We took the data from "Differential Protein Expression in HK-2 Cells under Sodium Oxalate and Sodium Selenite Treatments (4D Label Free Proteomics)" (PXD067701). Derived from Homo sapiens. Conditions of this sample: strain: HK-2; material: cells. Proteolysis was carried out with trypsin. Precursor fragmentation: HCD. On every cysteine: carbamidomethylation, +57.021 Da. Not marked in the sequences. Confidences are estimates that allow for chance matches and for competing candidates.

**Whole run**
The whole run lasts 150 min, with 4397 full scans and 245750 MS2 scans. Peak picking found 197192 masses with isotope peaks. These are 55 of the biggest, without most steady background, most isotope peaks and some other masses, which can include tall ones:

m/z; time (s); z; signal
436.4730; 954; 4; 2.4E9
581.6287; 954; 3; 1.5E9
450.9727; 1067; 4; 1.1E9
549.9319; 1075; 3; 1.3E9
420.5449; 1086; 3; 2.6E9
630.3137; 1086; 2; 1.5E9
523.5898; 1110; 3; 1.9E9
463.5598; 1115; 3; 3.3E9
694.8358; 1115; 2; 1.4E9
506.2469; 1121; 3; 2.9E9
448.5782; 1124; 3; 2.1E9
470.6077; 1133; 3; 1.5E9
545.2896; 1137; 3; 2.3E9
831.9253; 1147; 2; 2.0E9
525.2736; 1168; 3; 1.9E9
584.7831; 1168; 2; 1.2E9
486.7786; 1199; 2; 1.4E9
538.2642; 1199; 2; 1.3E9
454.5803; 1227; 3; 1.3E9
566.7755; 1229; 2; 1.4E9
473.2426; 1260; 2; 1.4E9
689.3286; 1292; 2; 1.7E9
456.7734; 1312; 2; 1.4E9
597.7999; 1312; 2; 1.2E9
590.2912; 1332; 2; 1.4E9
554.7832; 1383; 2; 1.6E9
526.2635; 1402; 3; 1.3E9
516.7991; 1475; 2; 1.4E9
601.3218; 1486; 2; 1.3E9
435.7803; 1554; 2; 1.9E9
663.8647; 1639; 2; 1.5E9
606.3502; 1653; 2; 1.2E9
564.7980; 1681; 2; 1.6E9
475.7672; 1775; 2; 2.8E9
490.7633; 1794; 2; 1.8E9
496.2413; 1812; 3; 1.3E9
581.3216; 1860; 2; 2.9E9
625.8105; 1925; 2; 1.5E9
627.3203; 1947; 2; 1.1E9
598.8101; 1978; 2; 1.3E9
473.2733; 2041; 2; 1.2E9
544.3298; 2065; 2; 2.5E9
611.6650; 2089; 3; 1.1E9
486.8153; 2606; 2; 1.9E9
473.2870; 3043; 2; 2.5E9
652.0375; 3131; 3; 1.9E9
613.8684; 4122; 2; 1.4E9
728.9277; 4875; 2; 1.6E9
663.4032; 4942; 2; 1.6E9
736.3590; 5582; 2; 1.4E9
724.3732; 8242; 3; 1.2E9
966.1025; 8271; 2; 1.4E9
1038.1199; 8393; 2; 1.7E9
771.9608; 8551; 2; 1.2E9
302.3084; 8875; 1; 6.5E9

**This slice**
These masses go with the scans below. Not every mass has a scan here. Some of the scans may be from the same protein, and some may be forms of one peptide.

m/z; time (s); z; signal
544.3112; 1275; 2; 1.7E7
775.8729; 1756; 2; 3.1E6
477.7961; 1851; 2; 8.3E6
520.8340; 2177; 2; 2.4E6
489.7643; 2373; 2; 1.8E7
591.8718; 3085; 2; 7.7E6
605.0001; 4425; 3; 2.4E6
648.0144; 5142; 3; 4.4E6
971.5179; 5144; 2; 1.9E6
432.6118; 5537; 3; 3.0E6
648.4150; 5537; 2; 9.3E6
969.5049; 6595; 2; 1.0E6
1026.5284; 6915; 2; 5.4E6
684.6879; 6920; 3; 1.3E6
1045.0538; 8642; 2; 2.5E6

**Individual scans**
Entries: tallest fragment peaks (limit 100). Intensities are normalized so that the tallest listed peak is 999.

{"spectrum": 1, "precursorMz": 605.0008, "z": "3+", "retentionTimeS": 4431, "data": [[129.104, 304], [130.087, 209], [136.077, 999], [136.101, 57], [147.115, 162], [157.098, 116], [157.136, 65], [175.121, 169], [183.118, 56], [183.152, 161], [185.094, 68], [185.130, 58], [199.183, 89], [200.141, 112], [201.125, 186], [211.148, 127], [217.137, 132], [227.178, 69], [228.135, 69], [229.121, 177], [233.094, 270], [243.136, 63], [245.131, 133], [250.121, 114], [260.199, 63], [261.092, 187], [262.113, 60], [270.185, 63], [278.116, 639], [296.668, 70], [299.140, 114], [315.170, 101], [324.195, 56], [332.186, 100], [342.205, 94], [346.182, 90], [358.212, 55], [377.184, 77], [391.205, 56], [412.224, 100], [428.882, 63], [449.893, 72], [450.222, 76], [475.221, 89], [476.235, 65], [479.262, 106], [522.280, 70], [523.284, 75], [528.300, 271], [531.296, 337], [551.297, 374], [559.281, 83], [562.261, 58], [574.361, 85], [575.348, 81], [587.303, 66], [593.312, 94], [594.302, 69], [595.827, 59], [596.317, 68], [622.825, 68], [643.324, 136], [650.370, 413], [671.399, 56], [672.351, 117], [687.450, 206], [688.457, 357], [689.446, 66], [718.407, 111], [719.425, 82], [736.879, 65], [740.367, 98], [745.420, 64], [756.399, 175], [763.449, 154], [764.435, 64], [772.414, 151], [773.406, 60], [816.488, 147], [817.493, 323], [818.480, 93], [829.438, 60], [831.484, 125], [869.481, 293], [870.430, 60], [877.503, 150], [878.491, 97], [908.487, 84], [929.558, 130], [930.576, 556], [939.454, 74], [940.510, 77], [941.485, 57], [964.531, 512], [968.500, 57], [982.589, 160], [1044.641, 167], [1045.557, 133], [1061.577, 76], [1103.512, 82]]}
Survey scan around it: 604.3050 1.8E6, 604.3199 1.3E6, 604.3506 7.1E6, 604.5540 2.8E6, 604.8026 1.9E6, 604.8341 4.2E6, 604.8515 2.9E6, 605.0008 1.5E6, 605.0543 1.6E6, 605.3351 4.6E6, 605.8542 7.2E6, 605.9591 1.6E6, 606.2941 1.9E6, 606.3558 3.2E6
Candidate: GVLAEVAQHYQDTLIR (95%)
What each peak is: imm Y (136.077); a2 (129.104); y15-18^2 (869.481); y1 (175.121); y8 (1045.557); y11^2 (672.351); b2 (157.098); y7 (908.487); y8^2 (523.284); y10^2 (622.825); y9^2 (587.303); y12^2 (736.879); y6 (745.420); b3 (270.185)

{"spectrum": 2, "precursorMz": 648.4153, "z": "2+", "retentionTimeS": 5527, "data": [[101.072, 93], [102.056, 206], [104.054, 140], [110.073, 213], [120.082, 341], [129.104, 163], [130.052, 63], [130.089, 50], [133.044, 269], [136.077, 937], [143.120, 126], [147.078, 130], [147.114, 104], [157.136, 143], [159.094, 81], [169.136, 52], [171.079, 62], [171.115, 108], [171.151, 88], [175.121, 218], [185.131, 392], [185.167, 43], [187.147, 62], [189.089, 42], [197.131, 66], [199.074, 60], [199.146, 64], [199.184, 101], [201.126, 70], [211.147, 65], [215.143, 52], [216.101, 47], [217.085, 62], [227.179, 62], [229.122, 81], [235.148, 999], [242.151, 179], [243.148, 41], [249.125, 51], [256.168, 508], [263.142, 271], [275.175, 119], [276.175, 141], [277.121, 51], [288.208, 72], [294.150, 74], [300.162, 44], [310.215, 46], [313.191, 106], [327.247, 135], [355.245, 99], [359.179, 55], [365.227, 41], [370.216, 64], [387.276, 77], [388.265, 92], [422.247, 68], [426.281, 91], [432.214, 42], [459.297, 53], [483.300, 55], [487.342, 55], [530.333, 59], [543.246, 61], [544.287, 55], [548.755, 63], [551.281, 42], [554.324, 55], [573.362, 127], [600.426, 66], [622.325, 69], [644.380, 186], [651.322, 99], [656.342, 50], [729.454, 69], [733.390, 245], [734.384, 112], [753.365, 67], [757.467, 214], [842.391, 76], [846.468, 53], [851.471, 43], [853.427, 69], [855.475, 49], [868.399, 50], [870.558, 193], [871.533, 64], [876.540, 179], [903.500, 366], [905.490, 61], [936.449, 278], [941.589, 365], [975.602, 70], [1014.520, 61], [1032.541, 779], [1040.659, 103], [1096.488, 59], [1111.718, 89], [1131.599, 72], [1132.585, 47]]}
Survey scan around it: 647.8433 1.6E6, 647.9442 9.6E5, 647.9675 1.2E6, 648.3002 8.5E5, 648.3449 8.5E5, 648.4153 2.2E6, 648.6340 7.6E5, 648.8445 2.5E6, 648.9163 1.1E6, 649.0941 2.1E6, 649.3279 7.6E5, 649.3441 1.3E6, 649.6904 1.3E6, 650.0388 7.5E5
Candidate: LAAVALINAAIQK (99%)
What each peak is: b3 (256.168); b2 (185.131); y9 (941.589); y7 (757.467); y8 (870.558); y6 (644.380); y1-18 (129.104); a2 (157.136); y2 (275.175); y1 (147.114); y10 (1040.659); imm Q (101.072); b5 (426.281); y5 (530.333); y4 (459.297); y1-17 (130.089)

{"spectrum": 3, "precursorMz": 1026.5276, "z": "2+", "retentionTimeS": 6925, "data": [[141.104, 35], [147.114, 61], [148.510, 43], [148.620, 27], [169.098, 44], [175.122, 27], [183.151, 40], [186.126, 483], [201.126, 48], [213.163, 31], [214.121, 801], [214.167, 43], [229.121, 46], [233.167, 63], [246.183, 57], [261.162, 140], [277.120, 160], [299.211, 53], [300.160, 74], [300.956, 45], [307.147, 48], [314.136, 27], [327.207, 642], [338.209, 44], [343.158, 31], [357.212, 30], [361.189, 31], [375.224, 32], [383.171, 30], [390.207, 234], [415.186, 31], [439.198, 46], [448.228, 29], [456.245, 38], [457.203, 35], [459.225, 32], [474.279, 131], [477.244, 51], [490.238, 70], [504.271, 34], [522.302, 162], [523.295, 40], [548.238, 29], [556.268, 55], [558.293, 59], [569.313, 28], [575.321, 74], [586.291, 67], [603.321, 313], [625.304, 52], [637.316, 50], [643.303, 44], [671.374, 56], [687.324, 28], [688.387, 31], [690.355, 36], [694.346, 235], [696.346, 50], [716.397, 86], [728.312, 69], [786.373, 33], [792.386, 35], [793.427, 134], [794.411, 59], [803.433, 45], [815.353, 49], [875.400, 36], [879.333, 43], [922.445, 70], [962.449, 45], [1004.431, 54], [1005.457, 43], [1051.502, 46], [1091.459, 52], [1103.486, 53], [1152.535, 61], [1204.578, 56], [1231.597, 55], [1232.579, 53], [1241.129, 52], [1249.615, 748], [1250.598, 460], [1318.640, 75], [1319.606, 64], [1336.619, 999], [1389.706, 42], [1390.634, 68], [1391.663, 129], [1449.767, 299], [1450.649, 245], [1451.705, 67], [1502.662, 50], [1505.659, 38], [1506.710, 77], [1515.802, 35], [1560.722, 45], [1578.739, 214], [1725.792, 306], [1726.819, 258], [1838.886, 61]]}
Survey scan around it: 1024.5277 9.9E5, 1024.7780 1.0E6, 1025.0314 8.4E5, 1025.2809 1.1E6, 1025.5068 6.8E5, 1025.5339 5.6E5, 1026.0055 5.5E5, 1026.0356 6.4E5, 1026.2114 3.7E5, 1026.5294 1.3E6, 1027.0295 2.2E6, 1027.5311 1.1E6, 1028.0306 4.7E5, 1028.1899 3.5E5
Candidate: NVIFEISPTEEVGDFEVK (99%)
What each peak is: y12 (1336.619); b2 (214.121); y11 (1249.615); b3 (327.207); a2 (186.126); b5 (603.321); y15 (1725.792); y6 (694.346); int(IFE) (390.207); y14 (1578.739); y4 (522.302); int(FE) (277.120); int(IF) (261.162); y7 (793.427); b4 (474.279); b6 (716.397); y12-18 (1318.640); a5 (575.321); y8 (922.445); b5-17 (586.291); y12-17 (1319.606); int(IF-28) (233.167); y16 (1838.886); y10 (1152.535); y1 (147.114); y2 (246.183); int(PTEEV) (556.268); y11-18 (1231.597); a3 (299.211); y11-17 (1232.579); y11^2 (625.304); y5 (637.316); int(IS) (201.126); y9 (1051.502); int(EV) (229.121); b7 (803.433); y14-18 (1560.722); y3 (375.224); int(SPTE) (415.186); int(VI) (213.163); y3-18 (357.212)

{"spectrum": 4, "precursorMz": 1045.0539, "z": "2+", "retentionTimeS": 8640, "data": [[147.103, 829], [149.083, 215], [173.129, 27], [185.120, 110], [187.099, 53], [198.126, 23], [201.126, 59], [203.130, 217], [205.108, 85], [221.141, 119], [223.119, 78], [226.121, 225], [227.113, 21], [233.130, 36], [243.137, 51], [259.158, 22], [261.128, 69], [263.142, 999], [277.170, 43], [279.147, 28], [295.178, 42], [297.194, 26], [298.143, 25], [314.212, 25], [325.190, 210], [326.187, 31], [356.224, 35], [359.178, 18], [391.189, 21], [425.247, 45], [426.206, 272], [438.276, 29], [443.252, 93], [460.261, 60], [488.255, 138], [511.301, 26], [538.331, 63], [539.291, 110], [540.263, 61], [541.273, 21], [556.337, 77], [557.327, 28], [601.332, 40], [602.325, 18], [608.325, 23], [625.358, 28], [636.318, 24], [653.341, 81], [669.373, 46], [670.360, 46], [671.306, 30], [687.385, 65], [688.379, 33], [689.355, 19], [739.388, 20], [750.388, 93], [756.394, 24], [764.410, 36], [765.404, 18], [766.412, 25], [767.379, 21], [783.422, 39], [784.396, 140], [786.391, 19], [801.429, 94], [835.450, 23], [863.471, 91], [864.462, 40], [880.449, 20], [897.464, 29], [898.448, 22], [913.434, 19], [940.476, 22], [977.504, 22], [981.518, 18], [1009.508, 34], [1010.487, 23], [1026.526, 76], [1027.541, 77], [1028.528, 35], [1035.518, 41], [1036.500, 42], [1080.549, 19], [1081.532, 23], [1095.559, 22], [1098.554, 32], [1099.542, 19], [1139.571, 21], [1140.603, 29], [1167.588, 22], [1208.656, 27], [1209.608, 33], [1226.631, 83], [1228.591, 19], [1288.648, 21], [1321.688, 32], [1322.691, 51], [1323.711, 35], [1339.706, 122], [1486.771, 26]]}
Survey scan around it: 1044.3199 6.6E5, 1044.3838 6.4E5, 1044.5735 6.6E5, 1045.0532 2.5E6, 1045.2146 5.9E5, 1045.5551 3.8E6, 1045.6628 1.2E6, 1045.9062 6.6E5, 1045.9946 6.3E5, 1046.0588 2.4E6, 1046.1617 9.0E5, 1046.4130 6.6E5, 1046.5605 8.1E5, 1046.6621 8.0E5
Candidate: TVLELMNPEAQLPQVYPF (99%)
What each peak is: y2 (263.142); y3 (426.206); int(PQV) (325.190); b7-17 (784.396); int(PQVY) (488.255); b12 (1339.706); int(PEAQL) (539.291); b7 (801.429); b4 (443.252); y6 (750.388); y7 (863.471); b11 (1226.631); y5 (653.341); b9 (1027.541); b5 (556.337); b6 (687.385); b5-18 (538.331); b2 (201.126); b12-17 (1322.691); b6-18 (669.373); b4-18 (425.247); b7-18 (783.422); int(LEL) (356.224); b9-18 (1009.508); b11-17 (1209.608); b12-18 (1321.688); b10 (1098.554); int(LPQV) (438.276); a2 (173.129); b3 (314.212); int(PEA) (298.143); y5-17 (636.318); b10-17 (1081.532); b9-17 (1010.487); y11 (1288.648); b8-18 (880.449); b10-18 (1080.549); int(LMN) (359.178)

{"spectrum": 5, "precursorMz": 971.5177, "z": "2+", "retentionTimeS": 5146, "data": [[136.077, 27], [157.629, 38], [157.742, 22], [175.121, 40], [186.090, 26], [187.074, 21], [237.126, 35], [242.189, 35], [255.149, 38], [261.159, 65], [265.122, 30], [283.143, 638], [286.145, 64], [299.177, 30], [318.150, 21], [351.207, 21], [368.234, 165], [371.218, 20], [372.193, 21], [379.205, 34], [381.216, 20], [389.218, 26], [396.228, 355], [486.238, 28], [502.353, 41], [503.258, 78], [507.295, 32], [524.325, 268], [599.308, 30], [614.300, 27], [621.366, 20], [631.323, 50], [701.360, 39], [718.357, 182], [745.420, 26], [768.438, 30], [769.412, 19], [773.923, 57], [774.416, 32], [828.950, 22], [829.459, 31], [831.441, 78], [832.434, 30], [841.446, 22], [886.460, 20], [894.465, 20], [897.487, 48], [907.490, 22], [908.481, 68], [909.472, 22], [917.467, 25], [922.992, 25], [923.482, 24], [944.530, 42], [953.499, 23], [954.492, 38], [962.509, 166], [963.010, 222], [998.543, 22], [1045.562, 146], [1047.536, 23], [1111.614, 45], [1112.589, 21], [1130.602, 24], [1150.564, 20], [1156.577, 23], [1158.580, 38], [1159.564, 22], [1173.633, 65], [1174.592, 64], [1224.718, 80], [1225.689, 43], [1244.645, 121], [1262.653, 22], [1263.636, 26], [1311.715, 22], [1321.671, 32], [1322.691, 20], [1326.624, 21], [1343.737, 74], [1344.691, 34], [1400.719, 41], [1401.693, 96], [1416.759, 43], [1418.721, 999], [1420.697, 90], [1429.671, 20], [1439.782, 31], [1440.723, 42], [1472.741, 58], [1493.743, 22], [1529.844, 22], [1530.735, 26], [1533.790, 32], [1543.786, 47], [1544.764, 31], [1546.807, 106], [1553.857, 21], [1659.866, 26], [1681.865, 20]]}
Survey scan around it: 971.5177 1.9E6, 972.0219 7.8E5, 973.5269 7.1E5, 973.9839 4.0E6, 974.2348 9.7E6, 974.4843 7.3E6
Relative to scan 1, this peptide measures about 129.04 Da heavier. Shared peaks include scan 1's y1, y6, y7 and y8. Moved by the same mass: that scan's b2 to 286.145 (b3 here).
Candidate: EGVLAEVAQHYQDTLIR (95%)
What each peak is: prec-17^2 (963.010); prec-18^2 (962.509); y8 (1045.562); y10 (1244.645); y11 (1343.737); y7 (908.481); b3 (286.145); y12 (1472.741); b9 (897.487); y13 (1543.786); y1 (175.121); y14^2 isotope (829.459); b6 (599.308); y10-17^2 (614.300); imm Y (136.077); y6 (745.420); y9-17 (1156.577); y14^2 (828.950); b2 (187.074); b4-18 (381.216); b8 (769.412)

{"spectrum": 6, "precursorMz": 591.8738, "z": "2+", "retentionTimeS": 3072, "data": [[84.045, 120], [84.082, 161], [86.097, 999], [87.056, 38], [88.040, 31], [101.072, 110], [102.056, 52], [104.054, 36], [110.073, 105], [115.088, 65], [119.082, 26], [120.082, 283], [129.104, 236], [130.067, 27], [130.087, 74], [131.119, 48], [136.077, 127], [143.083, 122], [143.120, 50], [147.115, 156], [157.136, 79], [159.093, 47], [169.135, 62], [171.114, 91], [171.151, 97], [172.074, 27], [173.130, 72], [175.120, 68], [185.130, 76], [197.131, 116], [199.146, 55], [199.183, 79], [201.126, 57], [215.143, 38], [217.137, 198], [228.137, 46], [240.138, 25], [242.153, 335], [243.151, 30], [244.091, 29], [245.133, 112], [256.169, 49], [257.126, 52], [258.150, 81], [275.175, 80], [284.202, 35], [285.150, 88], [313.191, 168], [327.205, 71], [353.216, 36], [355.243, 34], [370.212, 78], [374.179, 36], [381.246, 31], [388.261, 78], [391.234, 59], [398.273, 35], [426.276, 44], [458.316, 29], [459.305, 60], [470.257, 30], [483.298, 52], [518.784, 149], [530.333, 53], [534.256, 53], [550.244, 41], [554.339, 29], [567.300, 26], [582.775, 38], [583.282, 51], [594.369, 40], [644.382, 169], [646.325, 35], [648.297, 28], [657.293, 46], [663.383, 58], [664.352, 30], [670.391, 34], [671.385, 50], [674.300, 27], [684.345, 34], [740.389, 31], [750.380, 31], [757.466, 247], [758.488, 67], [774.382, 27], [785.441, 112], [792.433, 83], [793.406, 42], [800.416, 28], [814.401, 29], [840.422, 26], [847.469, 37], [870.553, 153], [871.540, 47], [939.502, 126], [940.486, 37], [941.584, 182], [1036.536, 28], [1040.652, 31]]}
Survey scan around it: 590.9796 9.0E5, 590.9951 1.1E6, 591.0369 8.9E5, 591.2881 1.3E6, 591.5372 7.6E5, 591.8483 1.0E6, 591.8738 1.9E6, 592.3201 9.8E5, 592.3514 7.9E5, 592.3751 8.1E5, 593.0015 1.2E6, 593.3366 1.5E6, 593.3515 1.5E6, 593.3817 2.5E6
Relative to scan 2, the neutral mass is about 113.08 Da lighter. The peaks in common include that scan's y1, y2, y5, y6, y7, y8, y9 and y10. Shifted by that mass: scan 2's b3 to 143.083 (b2 here), b5 to 313.191 (b4 here).
Candidate: AAVALINAAIQK (99%)
What each peak is: imm L/I (86.097); b3 (242.153); y7 (757.466); y1-18 (129.104); y9 (941.584); y6 (644.382); b4 (313.191); imm K-17 (84.082); y1 (147.115); y8 (870.553); b2 (143.083); imm Q-17 (84.045); imm Q (101.072); y2-17 (258.150); y2 (275.175); int(INAA) (370.212); y3 (388.261); y1-17 (130.087); a2 (115.088); y5 (530.333); int(NAA) (257.126); int(AAI) (256.169); b5 (426.276); imm N (87.056); int(VAL) (284.202); y10 (1040.652)

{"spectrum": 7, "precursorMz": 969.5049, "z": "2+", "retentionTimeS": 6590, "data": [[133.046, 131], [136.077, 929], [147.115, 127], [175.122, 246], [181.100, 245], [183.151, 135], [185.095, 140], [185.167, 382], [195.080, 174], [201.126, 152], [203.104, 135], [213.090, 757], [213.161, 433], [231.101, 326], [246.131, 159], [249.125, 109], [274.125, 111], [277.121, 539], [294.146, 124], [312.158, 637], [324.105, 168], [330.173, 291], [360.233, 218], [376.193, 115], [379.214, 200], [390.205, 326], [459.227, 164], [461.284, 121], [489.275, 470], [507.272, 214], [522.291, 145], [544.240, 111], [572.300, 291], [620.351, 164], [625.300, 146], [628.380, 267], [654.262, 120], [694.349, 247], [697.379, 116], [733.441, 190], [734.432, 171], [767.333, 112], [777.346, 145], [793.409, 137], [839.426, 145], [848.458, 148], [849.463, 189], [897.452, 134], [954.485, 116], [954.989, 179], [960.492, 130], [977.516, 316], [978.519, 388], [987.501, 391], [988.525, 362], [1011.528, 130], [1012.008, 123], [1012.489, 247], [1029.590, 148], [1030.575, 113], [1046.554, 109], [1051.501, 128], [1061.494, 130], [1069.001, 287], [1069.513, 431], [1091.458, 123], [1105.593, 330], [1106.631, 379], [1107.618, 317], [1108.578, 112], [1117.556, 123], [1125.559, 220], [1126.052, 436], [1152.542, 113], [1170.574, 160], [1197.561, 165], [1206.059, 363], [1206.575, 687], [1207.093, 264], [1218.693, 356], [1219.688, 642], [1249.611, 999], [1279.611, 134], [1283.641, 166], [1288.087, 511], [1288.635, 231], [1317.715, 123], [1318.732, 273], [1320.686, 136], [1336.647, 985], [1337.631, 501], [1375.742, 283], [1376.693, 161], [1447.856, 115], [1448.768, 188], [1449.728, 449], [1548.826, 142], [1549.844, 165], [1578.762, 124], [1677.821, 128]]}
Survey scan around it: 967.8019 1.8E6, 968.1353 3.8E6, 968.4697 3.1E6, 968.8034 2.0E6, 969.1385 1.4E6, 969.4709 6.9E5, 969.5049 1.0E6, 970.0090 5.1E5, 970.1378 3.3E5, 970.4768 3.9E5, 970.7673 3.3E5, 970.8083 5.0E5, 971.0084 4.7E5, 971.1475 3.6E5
Relative to scan 3, this peptide measures about 114.05 Da lighter. The peaks in common include scan 3's y6, y7, y9, y10, y11, y11^2, y12 and y14. Moved by the same mass: that scan's b3 to 213.161 (b2 here), b4 to 360.233 (b3 here), b5 to 489.275 (b4 here).
Candidate: VIFEISPTEEVGDFEVK (99%)
What each peak is: y11 (1249.611); y12 (1336.647); b4 (489.275); y13 (1449.728); b2 (213.161); a2 (185.167); int(IFE) (390.205); y6 (694.349); b3 (360.233); b12-18 (1283.641); y11^2 (625.300); y4 (522.291); y7 (793.409); prec-18^2 (960.492); y9 (1051.501); y1 (147.115); y14 (1578.762); y10 (1152.542)

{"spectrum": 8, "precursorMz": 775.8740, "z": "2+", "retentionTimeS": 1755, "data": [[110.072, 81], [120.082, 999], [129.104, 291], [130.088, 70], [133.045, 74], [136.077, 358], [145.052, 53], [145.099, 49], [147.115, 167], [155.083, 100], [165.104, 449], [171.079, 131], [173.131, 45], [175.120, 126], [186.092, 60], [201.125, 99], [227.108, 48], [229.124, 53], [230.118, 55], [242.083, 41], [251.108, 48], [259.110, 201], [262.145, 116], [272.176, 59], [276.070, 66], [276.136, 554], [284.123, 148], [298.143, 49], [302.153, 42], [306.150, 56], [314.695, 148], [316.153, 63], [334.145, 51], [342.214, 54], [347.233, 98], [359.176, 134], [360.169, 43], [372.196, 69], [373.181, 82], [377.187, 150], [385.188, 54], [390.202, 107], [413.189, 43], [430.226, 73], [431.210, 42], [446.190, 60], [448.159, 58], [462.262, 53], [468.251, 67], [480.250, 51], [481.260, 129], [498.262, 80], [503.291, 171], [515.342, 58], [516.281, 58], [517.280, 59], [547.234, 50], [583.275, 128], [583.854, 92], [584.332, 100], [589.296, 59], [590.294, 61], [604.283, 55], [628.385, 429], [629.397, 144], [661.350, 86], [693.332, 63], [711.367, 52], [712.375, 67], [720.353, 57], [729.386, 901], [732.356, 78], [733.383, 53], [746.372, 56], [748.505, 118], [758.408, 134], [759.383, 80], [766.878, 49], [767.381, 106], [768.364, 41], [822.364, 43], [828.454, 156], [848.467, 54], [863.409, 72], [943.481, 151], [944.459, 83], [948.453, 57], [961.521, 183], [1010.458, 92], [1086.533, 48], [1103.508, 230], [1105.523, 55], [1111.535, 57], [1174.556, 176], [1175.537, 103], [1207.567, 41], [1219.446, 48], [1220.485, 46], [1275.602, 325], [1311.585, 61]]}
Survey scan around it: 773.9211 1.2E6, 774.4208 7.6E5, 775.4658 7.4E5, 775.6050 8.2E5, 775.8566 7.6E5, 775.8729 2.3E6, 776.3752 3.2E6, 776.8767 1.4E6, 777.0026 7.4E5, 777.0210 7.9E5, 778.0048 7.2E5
Candidate: FQTACDVPELQDK (99%)
What each peak is: imm F (120.082); y6 (729.386); b2 (276.136); y11 (1275.602); y1-18 (129.104); y9 (1103.508); b2-17 (259.110); y10 (1174.556); y4 (503.291); y1 (147.115); y7 (828.454); y8 (943.481); b3 (377.187); b3-18 (359.176); int(PELQD) (583.275); y2 (262.145); y3 (390.202); y3-17 (373.181); imm C(cam) (133.045); y1-17 (130.088); y3-18 (372.196); int(PELQ) (468.251); y12-18^2 (693.332); y6-18 (711.367); b7 (822.364)

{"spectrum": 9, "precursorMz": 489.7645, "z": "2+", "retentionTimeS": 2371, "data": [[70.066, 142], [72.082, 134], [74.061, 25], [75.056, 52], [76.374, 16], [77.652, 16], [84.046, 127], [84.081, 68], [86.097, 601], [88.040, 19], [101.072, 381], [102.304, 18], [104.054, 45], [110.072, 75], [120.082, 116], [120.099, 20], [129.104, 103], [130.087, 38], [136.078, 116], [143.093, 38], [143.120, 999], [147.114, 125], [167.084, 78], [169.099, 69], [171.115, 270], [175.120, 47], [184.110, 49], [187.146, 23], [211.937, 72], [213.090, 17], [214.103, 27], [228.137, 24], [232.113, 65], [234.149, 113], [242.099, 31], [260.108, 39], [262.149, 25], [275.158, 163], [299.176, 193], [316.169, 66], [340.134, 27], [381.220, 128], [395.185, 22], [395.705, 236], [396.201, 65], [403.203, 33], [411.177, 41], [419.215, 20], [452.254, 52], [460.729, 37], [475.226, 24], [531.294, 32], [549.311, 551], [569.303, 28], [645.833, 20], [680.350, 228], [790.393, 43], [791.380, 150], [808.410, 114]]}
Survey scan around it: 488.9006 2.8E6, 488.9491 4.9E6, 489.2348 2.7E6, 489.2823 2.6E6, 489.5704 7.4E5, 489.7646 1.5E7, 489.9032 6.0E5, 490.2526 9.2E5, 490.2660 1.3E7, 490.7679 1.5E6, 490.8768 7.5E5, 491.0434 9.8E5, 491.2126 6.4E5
Candidate: GIQMPAFSK (99%)
What each peak is: a2 (143.120); imm L/I (86.097); y5 (549.311); imm Q (101.072); b2 (171.115); y7-18^2 (395.705); y6 (680.350); b3 (299.176); y5^2 (275.158); y7-17 (791.380); imm P (70.066); y3 (381.220); imm Q-17 (84.046); y1 (147.114); imm F (120.082); y7 (808.410); y2 (234.149); y1-18 (129.104); int(PA) (169.099); imm K-17 (84.081); int(PAF) (316.169); int(QM-28) (232.113); y7-17^2 (396.201); y4 (452.254); imm M (104.054); y7-18 (790.393); int(QM) (260.108); y1-17 (130.087); int(PAFS) (403.203); y5-18 (531.294)

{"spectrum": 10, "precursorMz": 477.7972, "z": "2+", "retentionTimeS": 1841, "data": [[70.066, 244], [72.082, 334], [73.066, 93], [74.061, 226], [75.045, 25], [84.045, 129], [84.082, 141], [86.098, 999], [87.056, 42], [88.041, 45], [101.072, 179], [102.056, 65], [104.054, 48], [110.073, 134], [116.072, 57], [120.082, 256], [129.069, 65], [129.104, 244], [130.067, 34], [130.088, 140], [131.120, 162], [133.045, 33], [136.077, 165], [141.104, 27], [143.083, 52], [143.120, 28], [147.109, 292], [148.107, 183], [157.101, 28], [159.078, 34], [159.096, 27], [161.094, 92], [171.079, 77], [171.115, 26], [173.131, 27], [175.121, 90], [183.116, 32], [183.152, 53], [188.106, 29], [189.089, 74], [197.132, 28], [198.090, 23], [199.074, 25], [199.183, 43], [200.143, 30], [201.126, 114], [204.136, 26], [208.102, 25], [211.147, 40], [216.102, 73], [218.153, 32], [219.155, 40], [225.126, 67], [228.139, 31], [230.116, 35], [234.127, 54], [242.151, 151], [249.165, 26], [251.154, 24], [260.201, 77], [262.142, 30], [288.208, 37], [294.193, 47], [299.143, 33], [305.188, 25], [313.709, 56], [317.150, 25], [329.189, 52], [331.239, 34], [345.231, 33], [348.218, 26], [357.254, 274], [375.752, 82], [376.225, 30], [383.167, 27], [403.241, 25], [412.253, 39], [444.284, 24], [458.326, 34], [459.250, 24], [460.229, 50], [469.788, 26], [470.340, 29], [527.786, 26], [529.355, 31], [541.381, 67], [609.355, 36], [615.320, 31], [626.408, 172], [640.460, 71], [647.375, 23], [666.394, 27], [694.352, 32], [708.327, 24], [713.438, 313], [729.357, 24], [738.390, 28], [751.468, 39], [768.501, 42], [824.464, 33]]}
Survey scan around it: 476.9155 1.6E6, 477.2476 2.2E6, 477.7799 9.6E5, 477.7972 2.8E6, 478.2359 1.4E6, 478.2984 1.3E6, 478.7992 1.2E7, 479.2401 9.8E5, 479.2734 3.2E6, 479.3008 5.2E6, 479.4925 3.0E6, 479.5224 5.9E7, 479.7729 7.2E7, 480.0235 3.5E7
Candidate: LQSPALGLR (99%)
What each peak is: imm L/I (86.098); y7 (713.438); imm P (70.066); imm Q (101.072); y6 (626.408); b2 (242.151); imm Q-17 (84.045); y1 (175.121); b2-17 (225.126); y6^2 (313.709); b3 (329.189); y8-18^2 (412.253); y2 (288.208); y8-17 (824.464); y3 (345.231); y5 (529.355); y7-18^2 (348.218); y6-17^2 (305.188)

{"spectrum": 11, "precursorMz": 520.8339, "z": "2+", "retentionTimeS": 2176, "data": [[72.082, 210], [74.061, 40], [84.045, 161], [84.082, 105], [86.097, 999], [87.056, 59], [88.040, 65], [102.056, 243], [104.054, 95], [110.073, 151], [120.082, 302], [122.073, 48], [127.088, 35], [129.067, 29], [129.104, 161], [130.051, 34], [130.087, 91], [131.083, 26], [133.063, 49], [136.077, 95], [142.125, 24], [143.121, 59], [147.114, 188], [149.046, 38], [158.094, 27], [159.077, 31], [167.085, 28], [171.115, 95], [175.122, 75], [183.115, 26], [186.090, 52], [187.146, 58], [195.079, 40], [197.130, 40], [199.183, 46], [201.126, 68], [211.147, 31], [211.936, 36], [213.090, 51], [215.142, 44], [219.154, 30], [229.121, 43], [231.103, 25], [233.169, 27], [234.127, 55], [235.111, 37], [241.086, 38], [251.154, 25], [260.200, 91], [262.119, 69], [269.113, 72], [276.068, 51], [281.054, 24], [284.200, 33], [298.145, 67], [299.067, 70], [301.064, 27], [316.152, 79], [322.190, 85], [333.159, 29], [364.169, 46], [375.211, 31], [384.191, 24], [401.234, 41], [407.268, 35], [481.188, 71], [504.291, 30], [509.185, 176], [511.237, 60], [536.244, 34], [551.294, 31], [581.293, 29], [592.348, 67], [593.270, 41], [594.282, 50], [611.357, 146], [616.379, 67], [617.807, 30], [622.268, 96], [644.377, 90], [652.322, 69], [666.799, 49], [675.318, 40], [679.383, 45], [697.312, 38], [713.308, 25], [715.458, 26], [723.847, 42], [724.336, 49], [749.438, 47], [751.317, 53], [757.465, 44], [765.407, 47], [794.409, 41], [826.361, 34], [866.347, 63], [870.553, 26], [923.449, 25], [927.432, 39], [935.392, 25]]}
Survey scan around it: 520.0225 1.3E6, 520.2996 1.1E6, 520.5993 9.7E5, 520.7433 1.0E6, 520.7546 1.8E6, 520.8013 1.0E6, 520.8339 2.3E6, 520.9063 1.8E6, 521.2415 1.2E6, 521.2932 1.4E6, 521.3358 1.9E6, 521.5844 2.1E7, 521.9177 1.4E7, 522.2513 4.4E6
Candidate: VALINAAIQK (40%)
What each peak is: imm L/I (86.097); imm V (72.082); y1 (147.114); imm Q-17 (84.045); y1-18 (129.104); imm K-17 (84.082); b2 (171.115); y1-17 (130.087); y6 (644.377); imm N (87.056); a2 (143.121); y7 (757.465); b3 (284.200); y8 (870.553)

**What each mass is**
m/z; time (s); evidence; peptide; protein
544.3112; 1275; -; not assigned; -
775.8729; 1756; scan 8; FQTACDVPELQDK; IQGAP1
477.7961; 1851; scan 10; LQSPALGLR; IQGAP1
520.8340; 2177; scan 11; VALINAAIQK (only a guess); IQGAP1, if the peptide is right
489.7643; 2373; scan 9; GIQMPAFSK; IQGAP1
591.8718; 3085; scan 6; AAVALINAAIQK; IQGAP1
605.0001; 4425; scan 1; GVLAEVAQHYQDTLIR; IQGAP1
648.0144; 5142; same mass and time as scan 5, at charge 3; EGVLAEVAQHYQDTLIR; IQGAP1
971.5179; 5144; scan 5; EGVLAEVAQHYQDTLIR; IQGAP1
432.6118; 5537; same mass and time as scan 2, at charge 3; LAAVALINAAIQK; IQGAP1
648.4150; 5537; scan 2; LAAVALINAAIQK; IQGAP1
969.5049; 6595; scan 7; VIFEISPTEEVGDFEVK; IQGAP1
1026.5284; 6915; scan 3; NVIFEISPTEEVGDFEVK; IQGAP1
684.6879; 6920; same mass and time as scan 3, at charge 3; NVIFEISPTEEVGDFEVK; IQGAP1
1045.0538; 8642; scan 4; TVLELMNPEAQLPQVYPF; IQGAP1

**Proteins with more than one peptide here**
- Scans 1, 2, 3, 4, 5, 6, 7, 8, 9 and 10: 10 peptides of Ras GTPase-activating-like protein IQGAP1 (IQGAP1, P46940). These scans cover residues 193-201, 328-336, 389-401, 407-424, 569-585, 1266-1278 and 1587-1604 of its 1657 residues. Scan 11 may belong here too.